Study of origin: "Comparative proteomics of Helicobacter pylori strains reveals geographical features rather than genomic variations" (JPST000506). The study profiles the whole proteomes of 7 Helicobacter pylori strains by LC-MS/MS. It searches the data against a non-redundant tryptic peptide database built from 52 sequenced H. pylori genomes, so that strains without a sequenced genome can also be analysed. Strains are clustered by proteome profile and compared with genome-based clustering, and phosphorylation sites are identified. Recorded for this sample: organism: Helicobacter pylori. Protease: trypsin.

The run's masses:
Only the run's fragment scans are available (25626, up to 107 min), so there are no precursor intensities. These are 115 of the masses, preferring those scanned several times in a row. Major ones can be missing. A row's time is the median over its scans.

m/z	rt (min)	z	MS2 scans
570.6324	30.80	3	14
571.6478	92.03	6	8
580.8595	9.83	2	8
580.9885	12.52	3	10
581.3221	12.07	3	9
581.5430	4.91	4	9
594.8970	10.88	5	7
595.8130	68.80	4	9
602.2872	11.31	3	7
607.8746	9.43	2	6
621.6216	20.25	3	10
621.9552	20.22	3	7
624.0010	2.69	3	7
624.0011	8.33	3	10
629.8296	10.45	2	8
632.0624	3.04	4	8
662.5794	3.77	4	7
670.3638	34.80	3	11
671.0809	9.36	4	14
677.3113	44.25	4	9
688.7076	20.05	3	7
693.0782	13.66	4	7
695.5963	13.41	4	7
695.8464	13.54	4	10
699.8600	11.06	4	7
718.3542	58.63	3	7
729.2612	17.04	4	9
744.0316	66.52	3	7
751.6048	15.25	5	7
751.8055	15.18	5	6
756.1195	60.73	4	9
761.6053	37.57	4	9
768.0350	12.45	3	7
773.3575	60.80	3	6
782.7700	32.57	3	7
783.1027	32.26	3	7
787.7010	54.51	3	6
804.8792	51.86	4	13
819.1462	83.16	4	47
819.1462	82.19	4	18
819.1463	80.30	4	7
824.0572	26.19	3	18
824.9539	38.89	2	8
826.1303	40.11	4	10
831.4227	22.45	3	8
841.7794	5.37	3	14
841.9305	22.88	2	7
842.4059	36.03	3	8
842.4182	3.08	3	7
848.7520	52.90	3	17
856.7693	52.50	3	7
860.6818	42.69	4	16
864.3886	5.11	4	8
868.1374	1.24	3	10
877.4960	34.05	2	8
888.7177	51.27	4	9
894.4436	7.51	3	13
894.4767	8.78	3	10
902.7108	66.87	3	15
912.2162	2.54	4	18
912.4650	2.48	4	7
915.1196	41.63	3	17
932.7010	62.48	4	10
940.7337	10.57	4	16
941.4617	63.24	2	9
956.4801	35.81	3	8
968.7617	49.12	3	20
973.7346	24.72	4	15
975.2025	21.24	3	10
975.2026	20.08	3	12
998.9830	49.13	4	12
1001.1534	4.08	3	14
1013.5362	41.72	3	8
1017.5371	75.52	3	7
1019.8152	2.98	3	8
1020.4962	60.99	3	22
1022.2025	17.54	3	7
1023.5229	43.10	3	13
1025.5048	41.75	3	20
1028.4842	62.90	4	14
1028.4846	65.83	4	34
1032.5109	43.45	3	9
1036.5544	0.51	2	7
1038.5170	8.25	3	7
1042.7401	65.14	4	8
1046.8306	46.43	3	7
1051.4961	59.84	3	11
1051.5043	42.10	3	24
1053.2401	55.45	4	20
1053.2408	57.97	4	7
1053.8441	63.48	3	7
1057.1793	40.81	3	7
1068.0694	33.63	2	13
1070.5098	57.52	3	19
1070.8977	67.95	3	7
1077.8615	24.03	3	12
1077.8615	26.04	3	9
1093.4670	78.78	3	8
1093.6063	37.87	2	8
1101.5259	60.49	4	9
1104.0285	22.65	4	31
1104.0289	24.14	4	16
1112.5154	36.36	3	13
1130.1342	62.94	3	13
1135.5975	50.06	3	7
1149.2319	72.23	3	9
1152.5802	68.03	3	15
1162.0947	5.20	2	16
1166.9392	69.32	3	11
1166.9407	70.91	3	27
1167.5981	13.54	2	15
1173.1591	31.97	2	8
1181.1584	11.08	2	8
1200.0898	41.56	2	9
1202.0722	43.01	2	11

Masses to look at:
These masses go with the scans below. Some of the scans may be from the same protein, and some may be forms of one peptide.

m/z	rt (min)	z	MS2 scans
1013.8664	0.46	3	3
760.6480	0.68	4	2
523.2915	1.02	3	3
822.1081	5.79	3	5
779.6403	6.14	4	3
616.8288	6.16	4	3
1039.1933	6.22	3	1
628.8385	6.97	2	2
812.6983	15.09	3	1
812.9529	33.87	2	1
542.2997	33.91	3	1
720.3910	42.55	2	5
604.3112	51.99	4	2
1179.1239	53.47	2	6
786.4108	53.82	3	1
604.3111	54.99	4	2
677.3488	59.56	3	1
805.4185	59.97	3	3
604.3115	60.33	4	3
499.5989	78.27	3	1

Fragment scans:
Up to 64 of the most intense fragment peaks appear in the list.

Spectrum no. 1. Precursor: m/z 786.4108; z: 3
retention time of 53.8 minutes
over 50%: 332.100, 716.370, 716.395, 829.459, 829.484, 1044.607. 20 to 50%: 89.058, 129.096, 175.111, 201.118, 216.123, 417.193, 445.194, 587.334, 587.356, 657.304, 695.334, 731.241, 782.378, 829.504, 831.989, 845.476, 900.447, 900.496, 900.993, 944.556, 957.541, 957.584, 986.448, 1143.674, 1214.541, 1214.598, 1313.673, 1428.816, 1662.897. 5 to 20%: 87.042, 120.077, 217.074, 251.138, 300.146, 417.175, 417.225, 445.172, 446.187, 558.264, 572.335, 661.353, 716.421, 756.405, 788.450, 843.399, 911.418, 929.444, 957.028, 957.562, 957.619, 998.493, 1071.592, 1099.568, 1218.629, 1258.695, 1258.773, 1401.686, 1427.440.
Rank 1: SEDIIHSFGIDVSKIEAVIER
Estimated confidence: almost certain, 99%
Assigned peaks: b4 at 445.19, y10++ at 572.34, y5 at 587.36, b6 at 695.33, y6 at 716.40, b7 at 782.38, y14++ at 788.45, y7 at 829.48, y16++ at 900.50, y16++ iso1 at 900.99, b8-H2O at 911.42, b8 at 929.44, y17++ at 957.03, y8 at 957.56, b9 at 986.45, y9 at 1044.61, y10 at 1143.67, y11 at 1258.70, y13 at 1428.82, y15 at 1662.90

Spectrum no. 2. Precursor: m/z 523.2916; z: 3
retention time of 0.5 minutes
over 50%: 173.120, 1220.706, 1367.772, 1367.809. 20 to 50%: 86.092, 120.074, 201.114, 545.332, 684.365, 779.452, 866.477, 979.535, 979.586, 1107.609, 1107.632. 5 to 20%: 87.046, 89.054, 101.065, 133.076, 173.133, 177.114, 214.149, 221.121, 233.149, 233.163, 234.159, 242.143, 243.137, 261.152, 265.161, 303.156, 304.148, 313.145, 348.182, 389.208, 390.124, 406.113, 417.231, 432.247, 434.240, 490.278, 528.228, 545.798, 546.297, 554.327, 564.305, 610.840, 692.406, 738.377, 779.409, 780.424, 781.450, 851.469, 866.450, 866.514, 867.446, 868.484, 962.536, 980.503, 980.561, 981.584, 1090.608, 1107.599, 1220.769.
Rank 1: SLFLQLSSFLERK
Estimated confidence: almost certain, 99%
Assigned peaks: y8++ at 490.28, y4 at 545.33, y9-NH3++ at 545.80, y5 at 692.41, y6 at 779.45, y7 at 866.48, y8-NH3 at 962.54, y9-NH3 at 1090.61, y9 at 1107.61, y10 at 1220.71, y11 at 1367.77

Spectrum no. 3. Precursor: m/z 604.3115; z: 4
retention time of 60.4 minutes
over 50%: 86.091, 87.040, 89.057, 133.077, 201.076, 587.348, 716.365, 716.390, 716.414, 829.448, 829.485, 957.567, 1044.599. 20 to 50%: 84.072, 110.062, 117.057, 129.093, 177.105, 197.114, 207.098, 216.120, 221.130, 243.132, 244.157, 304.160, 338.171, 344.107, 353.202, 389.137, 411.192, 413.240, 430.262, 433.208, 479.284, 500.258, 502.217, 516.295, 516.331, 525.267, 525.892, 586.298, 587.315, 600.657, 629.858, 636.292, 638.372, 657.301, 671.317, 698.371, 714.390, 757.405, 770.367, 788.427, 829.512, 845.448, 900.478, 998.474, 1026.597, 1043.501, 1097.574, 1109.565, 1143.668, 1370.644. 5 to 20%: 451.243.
Against scan 1, the neutral mass is about 57.01 Da heavier. Recurring here: that scan's y5, y6, y7, y8, y9, y10 and y16++.
Rank 1: (cam)-SEDIIHSFGIDVSKIEAVIER
Estimated confidence: about even, 55%
Alternative assignments: SE(cam)DIIHSFGIDVSKIEAVIER, less likely, 10%; SED(cam)IIHSFGIDVSKIEAVIER, less likely, 10%; SEDIIH(cam)SFGIDVSKIEAVIER, less likely, 5%; other, less likely, 20%
Same sequence; the site is what is uncertain.
Assigned peaks (best match): y2 at 304.16, b3 at 389.14, b7-H2O++ at 411.19, internal IEAV at 413.24, internal FGID at 433.21, y8++ at 479.28, b4 at 502.22, y5 at 587.35, y16+++ at 600.66, y11++ at 629.86, b11++ at 636.29, y6-H2O at 698.37, y19+++ at 714.39, y6 at 716.39, y20+++ at 757.41, y14++ at 788.43, y7 at 829.49, y16++ at 900.48, y8 at 957.57, y9-H2O at 1026.60, y9 at 1044.60, y10 at 1143.67, b12 at 1370.64

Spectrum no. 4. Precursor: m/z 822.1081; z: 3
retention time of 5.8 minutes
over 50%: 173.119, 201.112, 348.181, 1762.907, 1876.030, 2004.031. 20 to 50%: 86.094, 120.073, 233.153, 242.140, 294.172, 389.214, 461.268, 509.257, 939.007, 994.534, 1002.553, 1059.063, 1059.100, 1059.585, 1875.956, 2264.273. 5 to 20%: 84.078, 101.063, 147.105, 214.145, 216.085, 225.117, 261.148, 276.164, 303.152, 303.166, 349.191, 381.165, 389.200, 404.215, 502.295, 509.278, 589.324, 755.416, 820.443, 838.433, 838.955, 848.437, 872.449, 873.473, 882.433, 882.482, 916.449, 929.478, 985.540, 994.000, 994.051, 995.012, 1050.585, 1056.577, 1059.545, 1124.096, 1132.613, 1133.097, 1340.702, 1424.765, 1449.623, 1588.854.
Relative to scan 2, this peptide measures about 896.45 Da heavier. Moved by the same mass: that scan's y5 to 1588.85 (y13 here), y7 to 1762.91 (y15 here), y9 to 2004.03 (y17 here).
Rank 1: SLFLQLSSFLERKGYSVSQFK
Estimated confidence: highly likely, 90%
Assigned peaks: imm. L/I at 86.09, y6++ at 348.18, internal FLQ at 389.21, b4 at 461.27, y4 at 509.28, b5 at 589.32, y14++ at 838.43, y16-H2O++ at 929.48, y17-NH3++ at 994.00, y18++ at 1059.06, y19-NH3++ at 1124.10, y19++ at 1132.61, y12-NH3 at 1424.77, y13 at 1588.85, y15 at 1762.91, y16 at 1876.03, y17 at 2004.03

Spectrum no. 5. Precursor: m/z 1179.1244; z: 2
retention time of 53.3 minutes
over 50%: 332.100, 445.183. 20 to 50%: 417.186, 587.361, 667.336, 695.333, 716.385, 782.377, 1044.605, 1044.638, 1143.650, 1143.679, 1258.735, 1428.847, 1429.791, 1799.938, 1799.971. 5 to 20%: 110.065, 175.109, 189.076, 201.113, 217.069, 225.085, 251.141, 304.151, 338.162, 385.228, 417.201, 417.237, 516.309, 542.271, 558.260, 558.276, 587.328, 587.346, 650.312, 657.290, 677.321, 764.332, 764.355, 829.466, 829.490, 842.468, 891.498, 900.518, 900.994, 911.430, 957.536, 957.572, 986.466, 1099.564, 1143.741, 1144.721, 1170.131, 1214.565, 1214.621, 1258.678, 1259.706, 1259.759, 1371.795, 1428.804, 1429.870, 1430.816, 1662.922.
The same neutral mass as scan 1, in a different charge state. The peaks in common include scan 1's y6, y7, y8, y9, y10, y11, y13 and y15.
Rank 1: SEDIIHSFGIDVSKIEAVIER
Estimated confidence: almost certain, 99%
Assigned peaks: y3 at 417.24, y4 at 516.31, b5 at 558.28, y5 at 587.35, a6 at 667.34, b6-H2O at 677.32, b6 at 695.33, y6 at 716.39, b7-H2O at 764.36, b7 at 782.38, y7 at 829.49, y16-H2O++ at 891.50, b8-H2O at 911.43, y8 at 957.57, b9 at 986.47, y9 at 1044.61, y10 at 1143.68, prec-H2O++ at 1170.13, b11 at 1214.57, y11 at 1258.68, y12 at 1371.80, y13 at 1428.80, y15 at 1662.92, y16 at 1799.97

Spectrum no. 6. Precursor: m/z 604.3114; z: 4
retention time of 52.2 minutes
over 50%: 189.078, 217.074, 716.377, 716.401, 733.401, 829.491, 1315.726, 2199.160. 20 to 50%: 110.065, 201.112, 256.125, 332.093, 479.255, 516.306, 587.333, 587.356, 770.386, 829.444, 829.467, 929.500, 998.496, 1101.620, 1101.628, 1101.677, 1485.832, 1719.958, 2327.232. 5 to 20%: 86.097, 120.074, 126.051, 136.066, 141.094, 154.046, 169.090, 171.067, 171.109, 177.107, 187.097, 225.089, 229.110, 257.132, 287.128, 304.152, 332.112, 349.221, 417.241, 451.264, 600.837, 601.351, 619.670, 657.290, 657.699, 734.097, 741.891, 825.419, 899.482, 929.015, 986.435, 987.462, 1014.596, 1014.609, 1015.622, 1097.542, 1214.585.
Relative to scan 5, the neutral mass is about 56.98 Da heavier. Shared peaks include scan 5's b11, y3, y4, y5 and y6.
Rank 1: SEDIIHSFGIDVSK(cam)IEAVIER
Estimated confidence: highly likely, 90%
Assigned peaks: imm. L/I at 86.10, b3 at 332.11, y3 at 417.24, internal IIHS at 451.26, y4 at 516.31, y5 at 587.36, y16+++ at 619.67, y6 at 716.40, y19+++ at 733.40, y7 at 829.47, y16++ at 929.02, y8 at 1014.60, y9 at 1101.63, b11 at 1214.59, y11 at 1315.73, y13 at 1485.83, y15 at 1719.96, y20 at 2327.23

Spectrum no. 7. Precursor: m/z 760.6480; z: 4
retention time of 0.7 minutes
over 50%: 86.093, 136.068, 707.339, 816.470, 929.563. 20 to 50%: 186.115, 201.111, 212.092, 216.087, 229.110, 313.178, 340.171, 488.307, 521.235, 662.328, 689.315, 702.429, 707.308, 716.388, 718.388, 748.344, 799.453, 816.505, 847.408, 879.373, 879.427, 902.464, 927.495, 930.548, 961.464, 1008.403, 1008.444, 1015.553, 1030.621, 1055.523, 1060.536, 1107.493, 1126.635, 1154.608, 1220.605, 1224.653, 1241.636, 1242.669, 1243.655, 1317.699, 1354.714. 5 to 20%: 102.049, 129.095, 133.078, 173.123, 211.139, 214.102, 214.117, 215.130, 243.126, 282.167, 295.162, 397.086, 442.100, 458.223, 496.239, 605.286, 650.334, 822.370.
Rank 1: ISVEESTRLPLEYYTNNTLNTLELVK
Estimated confidence: about even, 55%
Alternative assignments: ISVEESTRLPLEYYTNNTINTLELVK, less likely, 35%
Leucine and isoleucine cannot be told apart here.
Assigned peaks (best match): y4 at 488.31, y6 at 702.43, y7-NH3 at 799.45, y7 at 816.47, b8 at 902.46, y8 at 929.56, b9 at 1015.55, y9 at 1030.62, y10-H2O at 1126.64, b12 at 1354.71

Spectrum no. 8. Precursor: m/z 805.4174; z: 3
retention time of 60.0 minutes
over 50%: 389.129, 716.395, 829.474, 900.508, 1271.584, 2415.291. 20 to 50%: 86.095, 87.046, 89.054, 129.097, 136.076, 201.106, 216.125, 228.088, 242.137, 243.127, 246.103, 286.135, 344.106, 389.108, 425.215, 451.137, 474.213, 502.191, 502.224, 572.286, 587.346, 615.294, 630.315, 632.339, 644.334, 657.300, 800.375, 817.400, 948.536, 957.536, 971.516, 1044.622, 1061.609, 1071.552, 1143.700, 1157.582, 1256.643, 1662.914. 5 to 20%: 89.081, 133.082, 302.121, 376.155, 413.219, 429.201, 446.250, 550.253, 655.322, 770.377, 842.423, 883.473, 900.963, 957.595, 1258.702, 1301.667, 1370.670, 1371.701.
The same neutral mass as scan 6, in a different charge state, but 8 min later. A modification may sit on another residue here, which would move the fragments between the two sites. Shared peaks include scan 6's y5, y6 and y7.
Rank 1: (cam)-SEDIIHSFGIDVSKIEAVIER
Estimated confidence: more likely than not, 65%
Alternative assignments: other, less likely, 35%
Assigned peaks: imm. L/I at 86.10, b3 at 389.13, b4 at 502.22, y5 at 587.35, b5 at 615.29, y6 at 716.40, y7 at 829.47, y9 at 1044.62, y11 at 1258.70, b11 at 1271.58, b12 at 1370.67, y15 at 1662.91

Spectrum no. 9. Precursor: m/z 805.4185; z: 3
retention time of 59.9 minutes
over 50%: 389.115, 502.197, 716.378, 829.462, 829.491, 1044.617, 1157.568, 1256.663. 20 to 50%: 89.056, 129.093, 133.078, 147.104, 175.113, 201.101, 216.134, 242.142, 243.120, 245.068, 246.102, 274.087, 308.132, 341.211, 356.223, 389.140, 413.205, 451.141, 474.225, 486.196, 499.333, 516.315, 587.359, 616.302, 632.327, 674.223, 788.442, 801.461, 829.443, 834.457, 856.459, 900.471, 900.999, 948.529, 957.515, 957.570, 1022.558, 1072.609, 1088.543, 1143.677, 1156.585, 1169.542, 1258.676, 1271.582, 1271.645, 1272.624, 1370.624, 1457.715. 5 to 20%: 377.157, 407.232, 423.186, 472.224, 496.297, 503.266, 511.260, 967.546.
Rank 1: SEDIIH(cam)SFGIDVSKIEAVIER
Estimated confidence: less likely, 20%
Alternative assignments: (cam)-SEDIIHSFGIDVSKIEAVIER, less likely, 10%; other, more likely than not, 70%
Same sequence; the site is what is uncertain.
Assigned peaks (best match): y4 at 516.32, y5 at 587.36, y14++ at 788.44, y7 at 829.49, y8 at 957.57, y9 at 1044.62, y10 at 1143.68, b10 at 1156.59, y11 at 1258.68, b11 at 1271.58, b13 at 1457.72

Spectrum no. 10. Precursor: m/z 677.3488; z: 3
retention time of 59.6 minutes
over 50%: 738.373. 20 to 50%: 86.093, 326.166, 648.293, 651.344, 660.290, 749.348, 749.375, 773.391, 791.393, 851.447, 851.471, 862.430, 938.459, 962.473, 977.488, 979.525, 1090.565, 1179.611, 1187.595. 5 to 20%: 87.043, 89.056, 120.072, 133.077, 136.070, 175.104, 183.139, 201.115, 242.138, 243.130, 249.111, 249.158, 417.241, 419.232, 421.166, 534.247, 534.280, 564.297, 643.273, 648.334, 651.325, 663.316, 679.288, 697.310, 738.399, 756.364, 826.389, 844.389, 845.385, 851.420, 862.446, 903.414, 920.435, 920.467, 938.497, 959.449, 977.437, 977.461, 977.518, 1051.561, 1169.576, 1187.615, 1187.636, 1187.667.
Rank 1: (cam)-EFEKSLFLQLSSFLER
Estimated confidence: less likely, 20%
Alternative assignments: EFEK(cam)SLFLQLSSFLER, less likely, 10%; EFE(cam)KSLFLQLSSFLER, less likely, 5%; other, more likely than not, 65%
Same sequence; the site is what is uncertain.
Assigned peaks (best match): y3 at 417.24, y5 at 651.34, b5-H2O at 660.29, y6 at 738.37, b6-H2O at 773.39, b6 at 791.39, y7 at 851.47, b7-H2O at 920.44, b7 at 938.46, y8 at 979.53, b8 at 1051.56, b9 at 1179.61

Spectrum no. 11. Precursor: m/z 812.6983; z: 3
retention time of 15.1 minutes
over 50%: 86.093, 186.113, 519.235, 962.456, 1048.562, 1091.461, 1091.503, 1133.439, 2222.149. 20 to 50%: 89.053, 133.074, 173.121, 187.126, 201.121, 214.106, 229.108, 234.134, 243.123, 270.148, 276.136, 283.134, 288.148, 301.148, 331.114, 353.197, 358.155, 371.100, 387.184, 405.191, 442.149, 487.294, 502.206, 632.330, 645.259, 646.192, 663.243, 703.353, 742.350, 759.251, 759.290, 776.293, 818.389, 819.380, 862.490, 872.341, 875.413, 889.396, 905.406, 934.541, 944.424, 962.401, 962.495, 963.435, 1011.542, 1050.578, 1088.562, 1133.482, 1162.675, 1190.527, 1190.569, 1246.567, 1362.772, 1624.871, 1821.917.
Rank 1: MDGDVAILEDIVEESDALNEEK as its M+2 isotope
Estimated confidence: highly likely, 90%
Assigned peaks: imm. L/I at 86.09, y3-H2O at 387.18, y3 at 405.19, y4-NH3 at 502.21, y4 at 519.24, y5 at 632.33, y6 at 703.35, y7 at 818.39, y8 at 905.41, b9 at 944.42

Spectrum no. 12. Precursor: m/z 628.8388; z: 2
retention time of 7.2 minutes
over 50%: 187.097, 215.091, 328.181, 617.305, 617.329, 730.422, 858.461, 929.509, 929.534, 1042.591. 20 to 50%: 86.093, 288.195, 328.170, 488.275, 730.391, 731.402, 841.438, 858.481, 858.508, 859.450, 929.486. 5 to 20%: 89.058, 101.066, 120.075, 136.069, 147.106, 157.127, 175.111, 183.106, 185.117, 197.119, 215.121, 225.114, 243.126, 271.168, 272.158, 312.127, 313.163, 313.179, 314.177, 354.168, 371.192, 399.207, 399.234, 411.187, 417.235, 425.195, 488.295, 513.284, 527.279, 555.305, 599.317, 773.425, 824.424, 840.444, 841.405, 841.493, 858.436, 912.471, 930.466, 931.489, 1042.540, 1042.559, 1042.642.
Rank 1: DVLAQLEAELR
Estimated confidence: almost certain, 99%
Assigned peaks: b3 at 328.18, internal QLE at 371.19, y3-H2O at 399.23, y4 at 488.28, y9-NH3++ at 513.28, b5 at 527.28, y5-H2O at 599.32, y5 at 617.33, y6 at 730.42, b8 at 840.44, y7-NH3 at 841.44, y7 at 858.46, y8-NH3 at 912.47, y8 at 929.51, y9 at 1042.59

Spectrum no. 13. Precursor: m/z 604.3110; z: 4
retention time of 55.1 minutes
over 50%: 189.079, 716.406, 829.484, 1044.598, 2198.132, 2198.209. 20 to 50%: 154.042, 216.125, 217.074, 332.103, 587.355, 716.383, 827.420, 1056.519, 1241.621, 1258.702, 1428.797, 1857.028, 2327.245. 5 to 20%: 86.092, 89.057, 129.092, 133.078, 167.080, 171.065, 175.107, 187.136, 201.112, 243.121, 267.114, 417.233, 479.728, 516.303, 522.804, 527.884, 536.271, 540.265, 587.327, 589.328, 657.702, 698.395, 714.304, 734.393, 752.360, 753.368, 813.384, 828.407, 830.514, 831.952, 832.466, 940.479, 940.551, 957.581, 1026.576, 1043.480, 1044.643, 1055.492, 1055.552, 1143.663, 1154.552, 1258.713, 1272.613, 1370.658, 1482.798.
The same precursor as scan 6, but 3 min later. A modification may sit on another residue here, which would move the fragments between the two sites. Shared peaks include scan 6's b3, y5, y7 and y20.
Rank 1: SEDIIH(cam)SFGIDVSKIEAVIER
Estimated confidence: more likely than not, 75%
Alternative assignments: other, less likely, 25%
Assigned peaks: b3 at 332.10, y9++ at 522.80, b5-H2O at 540.27, y5 at 587.36, y6-H2O at 698.40, y6 at 716.38, b6 at 752.36, y7 at 829.48, y15++ at 831.95, y8-NH3 at 940.55, y8 at 957.58, y9-H2O at 1026.58, b9 at 1043.48, y9 at 1044.60, y10 at 1143.66, y11 at 1258.70, b12 at 1370.66, y13 at 1428.80, y19 at 2198.21, y20 at 2327.25

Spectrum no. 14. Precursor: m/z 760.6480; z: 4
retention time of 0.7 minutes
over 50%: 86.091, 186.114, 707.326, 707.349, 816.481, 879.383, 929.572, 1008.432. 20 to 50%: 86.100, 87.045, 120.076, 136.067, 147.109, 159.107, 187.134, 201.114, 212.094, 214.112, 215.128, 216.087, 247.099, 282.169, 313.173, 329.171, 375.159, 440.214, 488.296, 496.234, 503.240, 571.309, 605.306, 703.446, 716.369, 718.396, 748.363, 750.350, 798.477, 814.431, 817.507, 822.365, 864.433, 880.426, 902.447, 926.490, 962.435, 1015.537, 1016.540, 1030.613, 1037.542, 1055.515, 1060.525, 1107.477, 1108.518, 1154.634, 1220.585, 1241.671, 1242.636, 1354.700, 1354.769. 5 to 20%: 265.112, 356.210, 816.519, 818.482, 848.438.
Rank 1: ISVEESTRLPLEYYTNNTLNTLELVK
Estimated confidence: about even, 55%
Alternative assignments: ISVEESTRLPLEYYTNNTINTLELVK, less likely, 35%
Leucine and isoleucine cannot be told apart here.
Assigned peaks (best match): y7-H2O at 798.48, y7 at 816.48, b8 at 902.45, y8 at 929.57, b9 at 1015.54, y9 at 1030.61, y21++ at 1241.67, b12 at 1354.70

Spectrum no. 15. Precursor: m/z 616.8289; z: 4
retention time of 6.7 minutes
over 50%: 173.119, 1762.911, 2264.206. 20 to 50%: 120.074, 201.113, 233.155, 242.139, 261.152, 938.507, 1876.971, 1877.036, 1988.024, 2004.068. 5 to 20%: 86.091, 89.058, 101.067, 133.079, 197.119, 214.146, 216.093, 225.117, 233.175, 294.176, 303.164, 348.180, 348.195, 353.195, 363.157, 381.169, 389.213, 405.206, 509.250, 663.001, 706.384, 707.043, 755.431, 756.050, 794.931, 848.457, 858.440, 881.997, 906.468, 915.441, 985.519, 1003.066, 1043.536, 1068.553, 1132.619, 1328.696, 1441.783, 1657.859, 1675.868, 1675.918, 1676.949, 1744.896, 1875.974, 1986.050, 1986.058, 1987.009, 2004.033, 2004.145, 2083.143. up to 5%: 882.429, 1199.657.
The same neutral mass as scan 4, in a different charge state. Recurring here: scan 4's y15, y17 and y19++.
Rank 1: SLFLQLSSFLERKGYSVSQFK
Estimated confidence: almost certain, 99%
Assigned peaks: y2 at 294.18, b3 at 348.20, y3-NH3 at 405.21, y18+++ at 706.38, y13++ at 794.93, y7 at 858.44, y8 at 915.44, y16++ at 938.51, y9 at 1043.54, y19++ at 1132.62, y10 at 1199.66, y11 at 1328.70, y12 at 1441.78, y14-H2O at 1657.86, y14 at 1675.87, y15-H2O at 1744.90, y15 at 1762.91, y16 at 1875.97, y17-H2O at 1986.05, y17-NH3 at 1987.01, y17 at 2004.07, y19 at 2264.21

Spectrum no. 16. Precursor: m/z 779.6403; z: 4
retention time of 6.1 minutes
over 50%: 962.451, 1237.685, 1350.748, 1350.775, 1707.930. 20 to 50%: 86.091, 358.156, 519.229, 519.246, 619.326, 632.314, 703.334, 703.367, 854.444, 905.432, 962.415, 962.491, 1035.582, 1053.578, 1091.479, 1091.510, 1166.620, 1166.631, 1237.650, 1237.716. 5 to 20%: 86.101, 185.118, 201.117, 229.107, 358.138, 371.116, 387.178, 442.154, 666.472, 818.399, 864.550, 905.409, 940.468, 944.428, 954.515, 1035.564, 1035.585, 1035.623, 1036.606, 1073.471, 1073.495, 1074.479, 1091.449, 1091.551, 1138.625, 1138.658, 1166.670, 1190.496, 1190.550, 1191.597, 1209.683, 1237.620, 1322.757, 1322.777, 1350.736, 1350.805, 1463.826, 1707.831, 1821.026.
Rank 1: ALLVLRM(ox)DGDVAILEDIVEESDALNEEK
Estimated confidence: about even, 60%
Alternative assignments: other, about even, 40%
Assigned peaks: y4 at 519.25, b6 at 666.47, y6 at 703.37, y7 at 818.40, y8 at 905.43

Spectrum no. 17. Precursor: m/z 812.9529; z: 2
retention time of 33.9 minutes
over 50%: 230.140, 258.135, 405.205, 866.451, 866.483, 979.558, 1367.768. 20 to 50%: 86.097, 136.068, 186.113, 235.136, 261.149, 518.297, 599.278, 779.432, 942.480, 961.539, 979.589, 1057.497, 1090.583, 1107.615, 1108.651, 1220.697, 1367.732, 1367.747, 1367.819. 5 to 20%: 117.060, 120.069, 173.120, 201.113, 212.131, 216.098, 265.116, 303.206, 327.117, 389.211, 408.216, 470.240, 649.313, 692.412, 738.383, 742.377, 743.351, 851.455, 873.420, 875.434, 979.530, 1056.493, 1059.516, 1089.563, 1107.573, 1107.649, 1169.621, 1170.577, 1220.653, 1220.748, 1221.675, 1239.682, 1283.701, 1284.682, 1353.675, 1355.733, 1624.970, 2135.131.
Compared with scan 2, the neutral mass is about 57.04 Da heavier. The peaks in common include scan 2's y5, y7, y9, y10 and y11.
Rank 1: (cam)-SLFLQLSSFLERK
Estimated confidence: more likely than not, 70%
Alternative assignments: other, less likely, 30%
Assigned peaks: imm. L/I at 86.10, b4 at 518.30, y5 at 692.41, y6 at 779.43, y7 at 866.48, y8-H2O at 961.54, y8 at 979.56, y9-NH3 at 1090.58, y9 at 1107.62, y10 at 1220.70, y11 at 1367.77

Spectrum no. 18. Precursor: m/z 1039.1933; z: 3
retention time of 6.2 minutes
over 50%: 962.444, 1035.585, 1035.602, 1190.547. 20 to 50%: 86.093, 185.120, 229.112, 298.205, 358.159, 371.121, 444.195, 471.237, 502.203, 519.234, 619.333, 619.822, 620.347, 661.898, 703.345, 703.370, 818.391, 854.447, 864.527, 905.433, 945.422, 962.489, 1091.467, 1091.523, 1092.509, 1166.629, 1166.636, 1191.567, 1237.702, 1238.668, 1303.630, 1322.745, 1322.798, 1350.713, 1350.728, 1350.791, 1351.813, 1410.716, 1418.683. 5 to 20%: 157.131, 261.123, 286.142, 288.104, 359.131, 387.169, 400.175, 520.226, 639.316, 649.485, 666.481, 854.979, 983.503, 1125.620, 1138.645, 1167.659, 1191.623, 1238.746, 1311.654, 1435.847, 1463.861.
Rank 1: ALLVLRM(ox)DGDVAILEDIVEESDALNEEK
Estimated confidence: about even, 55%
Alternative assignments: other, about even, 45%
Assigned peaks: imm. L/I at 86.09, a2 at 157.13, y4 at 519.23, b6 at 666.48, y6 at 703.37, y7 at 818.39, y8 at 905.43, y23++ at 1303.63

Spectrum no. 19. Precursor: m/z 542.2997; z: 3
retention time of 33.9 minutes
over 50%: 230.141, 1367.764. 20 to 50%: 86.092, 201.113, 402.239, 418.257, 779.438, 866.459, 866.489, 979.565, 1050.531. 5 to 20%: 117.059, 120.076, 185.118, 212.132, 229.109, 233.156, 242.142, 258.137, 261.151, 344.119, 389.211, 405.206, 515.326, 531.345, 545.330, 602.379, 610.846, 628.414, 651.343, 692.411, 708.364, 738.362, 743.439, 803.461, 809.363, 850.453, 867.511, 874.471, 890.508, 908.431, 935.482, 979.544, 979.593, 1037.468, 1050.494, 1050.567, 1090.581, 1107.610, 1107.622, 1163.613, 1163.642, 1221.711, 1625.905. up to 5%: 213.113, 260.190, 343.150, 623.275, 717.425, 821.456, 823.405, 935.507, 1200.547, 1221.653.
Compared with scan 2, the neutral mass is about 57.02 Da heavier. The peaks in common include that scan's y5, y6, y7, y9 and y11.
Rank 1: (cam)-SLFLQLSSFLERK
Estimated confidence: more likely than not, 70%
Alternative assignments: other, less likely, 30%
Assigned peaks: b3 at 405.21, y10++ at 610.85, y5 at 692.41, y6 at 779.44, y7 at 866.46, y8 at 979.57, y9-NH3 at 1090.58, y9 at 1107.61, y11 at 1367.76

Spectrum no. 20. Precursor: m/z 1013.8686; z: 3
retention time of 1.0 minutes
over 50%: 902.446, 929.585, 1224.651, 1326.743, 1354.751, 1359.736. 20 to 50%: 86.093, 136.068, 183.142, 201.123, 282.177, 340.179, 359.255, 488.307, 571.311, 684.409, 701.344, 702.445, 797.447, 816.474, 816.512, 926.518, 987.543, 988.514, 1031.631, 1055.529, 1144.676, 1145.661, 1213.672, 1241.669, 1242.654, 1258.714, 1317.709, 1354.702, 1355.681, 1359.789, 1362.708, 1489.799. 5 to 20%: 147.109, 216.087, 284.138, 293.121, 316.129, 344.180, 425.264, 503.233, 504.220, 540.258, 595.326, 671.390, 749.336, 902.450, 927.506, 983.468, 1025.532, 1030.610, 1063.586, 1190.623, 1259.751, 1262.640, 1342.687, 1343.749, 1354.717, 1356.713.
Rank 1: ISVEESTRLPLEYYTNNTLNTLELVK
Estimated confidence: about even, 55%
Alternative assignments: ISVEESTRLPLEYYTNNTINTLELVK, less likely, 35%
Leucine and isoleucine cannot be told apart here.
Assigned peaks (best match): b2 at 201.12, b3-H2O at 282.18, internal TLE at 344.18, y4 at 488.31, b5-H2O at 540.26, y6 at 702.45, y7 at 816.47, b8 at 902.45, y9 at 1030.61, y10 at 1144.68, y21++ at 1241.67, y11 at 1258.71, b12 at 1354.72, y12 at 1359.74

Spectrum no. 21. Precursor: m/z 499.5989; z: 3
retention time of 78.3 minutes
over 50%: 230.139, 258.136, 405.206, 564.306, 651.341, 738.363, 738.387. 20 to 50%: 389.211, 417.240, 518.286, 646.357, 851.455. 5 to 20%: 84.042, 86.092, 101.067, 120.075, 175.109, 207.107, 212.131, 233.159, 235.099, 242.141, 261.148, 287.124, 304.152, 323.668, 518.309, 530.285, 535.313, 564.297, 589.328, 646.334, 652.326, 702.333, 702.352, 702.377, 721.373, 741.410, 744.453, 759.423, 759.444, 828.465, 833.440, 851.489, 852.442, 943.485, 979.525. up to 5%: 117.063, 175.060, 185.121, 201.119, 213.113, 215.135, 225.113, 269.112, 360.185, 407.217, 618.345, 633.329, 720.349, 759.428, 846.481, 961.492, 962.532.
Rank 1: (cam)-SLFLQLSSFLER
Estimated confidence: more likely than not, 65%
Alternative assignments: other, less likely, 35%
Assigned peaks: b3 at 405.21, y3 at 417.24, y4 at 564.31, y5-H2O at 633.33, b5 at 646.36, y5 at 651.34, y6 at 738.39, b6 at 759.44, b7-H2O at 828.47, y7-H2O at 833.44, b7 at 846.48, y7 at 851.46, y8-H2O at 961.49, y8 at 979.53

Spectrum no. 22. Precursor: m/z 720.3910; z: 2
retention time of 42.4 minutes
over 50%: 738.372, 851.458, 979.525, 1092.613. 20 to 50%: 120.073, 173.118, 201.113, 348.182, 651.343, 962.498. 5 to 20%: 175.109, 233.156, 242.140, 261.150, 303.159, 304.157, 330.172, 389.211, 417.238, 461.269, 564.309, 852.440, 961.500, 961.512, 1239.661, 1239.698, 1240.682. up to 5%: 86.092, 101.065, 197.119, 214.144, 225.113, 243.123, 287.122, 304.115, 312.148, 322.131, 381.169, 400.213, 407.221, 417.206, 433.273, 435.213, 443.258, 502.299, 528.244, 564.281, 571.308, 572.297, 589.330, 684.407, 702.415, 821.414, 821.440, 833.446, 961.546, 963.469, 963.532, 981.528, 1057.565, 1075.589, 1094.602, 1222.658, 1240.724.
Compared with scan 2, the neutral mass is about 128.09 Da lighter. Shifted by that mass: scan 2's y4 to 417.24 (y3 here), y5 to 564.31 (y4 here), y9 to 979.53 (y8 here), y10 to 1092.61 (y9 here), y11 to 1239.66 (y10 here).
Rank 1: SLFLQLSSFLER
Estimated confidence: almost certain, 99%
Assigned peaks: y2 at 304.16, b3-H2O at 330.17, b3 at 348.18, y3-NH3 at 400.21, y3 at 417.24, b4-H2O at 443.26, b4 at 461.27, internal LFLQ at 502.30, y4 at 564.31, b5-NH3 at 572.30, b5 at 589.33, y5 at 651.34, b6-H2O at 684.41, b6 at 702.42, y6 at 738.37, y7-H2O at 833.45, y7 at 851.46, y8-H2O at 961.51, y8-NH3 at 962.50, y8 at 979.53, y9-NH3 at 1075.59, y9 at 1092.61, y10-NH3 at 1222.66, y10 at 1239.66

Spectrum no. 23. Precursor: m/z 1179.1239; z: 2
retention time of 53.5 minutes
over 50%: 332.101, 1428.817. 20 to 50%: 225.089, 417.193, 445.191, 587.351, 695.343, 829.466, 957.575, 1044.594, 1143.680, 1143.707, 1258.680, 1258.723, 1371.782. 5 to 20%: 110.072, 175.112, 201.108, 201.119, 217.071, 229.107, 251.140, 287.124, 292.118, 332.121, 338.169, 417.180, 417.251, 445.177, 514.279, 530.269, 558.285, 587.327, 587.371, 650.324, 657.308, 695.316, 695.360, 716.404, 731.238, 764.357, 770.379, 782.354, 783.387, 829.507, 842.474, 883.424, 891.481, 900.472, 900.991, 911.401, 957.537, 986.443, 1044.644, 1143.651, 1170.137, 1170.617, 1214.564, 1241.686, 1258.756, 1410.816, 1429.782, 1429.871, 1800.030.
The same precursor as scan 5 and at about the same time. Shared peaks include scan 5's b11, y5, y8, y9, y10, y11, y12 and y13.
Rank 1: SEDIIHSFGIDVSKIEAVIER
Estimated confidence: almost certain, 99%
Assigned peaks: imm. H at 110.07, y3 at 417.25, b4 at 445.19, b5 at 558.29, y5 at 587.35, b6 at 695.34, y6 at 716.40, b7-H2O at 764.36, b7 at 782.35, y7 at 829.47, y16-H2O++ at 891.48, y16++ at 900.47, y8 at 957.58, b9 at 986.44, y9 at 1044.59, y10 at 1143.68, prec-H2O++ at 1170.14, prec-NH3++ at 1170.62, b11 at 1214.56, y11-NH3 at 1241.69, y11 at 1258.68, y12 at 1371.78, y13-H2O at 1410.82, y13 at 1428.82

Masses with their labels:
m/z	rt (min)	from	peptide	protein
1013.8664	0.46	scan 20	ISVEESTRLPLEYYTNNTLNTLELVK (I or L uncertain)	UDP-glucose 4-epimerase (A0ABD4B601)
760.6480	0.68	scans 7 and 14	ISVEESTRLPLEYYTNNTLNTLELVK (I or L uncertain)	UDP-glucose 4-epimerase (A0ABD4B601)
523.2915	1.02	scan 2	SLFLQLSSFLERK	Neuraminyllactose-binding hemagglutinin (A0A496H7R6)
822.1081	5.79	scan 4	SLFLQLSSFLERKGYSVSQFK	Neuraminyllactose-binding hemagglutinin (A0A496H7R6)
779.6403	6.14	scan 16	ALLVLRM(ox)DGDVAILEDIVEESDALNEEK (uncertain)	Neuraminyllactose-binding hemagglutinin (A0A496H7R6), if the peptide is right
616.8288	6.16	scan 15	SLFLQLSSFLERKGYSVSQFK	Neuraminyllactose-binding hemagglutinin (A0A496H7R6)
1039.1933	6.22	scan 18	ALLVLRM(ox)DGDVAILEDIVEESDALNEEK (uncertain)	Neuraminyllactose-binding hemagglutinin (A0A496H7R6), if the peptide is right
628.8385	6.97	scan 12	DVLAQLEAELR	Uncharacterized protein (A0AAE7P7T9)
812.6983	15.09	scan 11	MDGDVAILEDIVEESDALNEEK as its M+2 isotope	Neuraminyllactose-binding hemagglutinin (A0A496H7R6)
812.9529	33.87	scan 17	(cam)-SLFLQLSSFLERK (uncertain)	Neuraminyllactose-binding hemagglutinin (A0A496H7R6), if the peptide is right
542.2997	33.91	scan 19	(cam)-SLFLQLSSFLERK (uncertain)	Neuraminyllactose-binding hemagglutinin (A0A496H7R6), if the peptide is right
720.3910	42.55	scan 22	SLFLQLSSFLER	Neuraminyllactose-binding hemagglutinin (A0A496H7R6)
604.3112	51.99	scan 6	SEDIIHSFGIDVSK(cam)IEAVIER	a variant or close relative of Neuraminyllactose-binding hemagglutinin (A0A496H7R6)
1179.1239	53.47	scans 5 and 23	SEDIIHSFGIDVSKIEAVIER	a variant or close relative of Neuraminyllactose-binding hemagglutinin (A0A496H7R6)
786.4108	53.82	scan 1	SEDIIHSFGIDVSKIEAVIER	a variant or close relative of Neuraminyllactose-binding hemagglutinin (A0A496H7R6)
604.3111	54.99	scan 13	SEDIIH(cam)SFGIDVSKIEAVIER (uncertain)	a variant or close relative of Neuraminyllactose-binding hemagglutinin (A0A496H7R6), if the peptide is right
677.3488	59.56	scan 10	(cam)-EFEKSLFLQLSSFLER (only a guess)	Neuraminyllactose-binding hemagglutinin (A0A496H7R6), if the peptide is right
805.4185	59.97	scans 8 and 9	(cam)-SEDIIHSFGIDVSKIEAVIER (uncertain)	a variant or close relative of Neuraminyllactose-binding hemagglutinin (A0A496H7R6), if the peptide is right
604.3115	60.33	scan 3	(cam)-SEDIIHSFGIDVSKIEAVIER (uncertain)	a variant or close relative of Neuraminyllactose-binding hemagglutinin (A0A496H7R6), if the peptide is right
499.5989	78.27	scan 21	(cam)-SLFLQLSSFLER (uncertain)	Neuraminyllactose-binding hemagglutinin (A0A496H7R6), if the peptide is right

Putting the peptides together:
- Scans 1, 2, 4, 5, 6, 11, 15, 22 and 23: 5 peptides of Neuraminyllactose-binding hemagglutinin (DD751_03005, A0A496H7R6) or of its close relatives. Scans 3, 8, 9, 10, 13, 16, 17, 18, 19 and 21 may belong here too.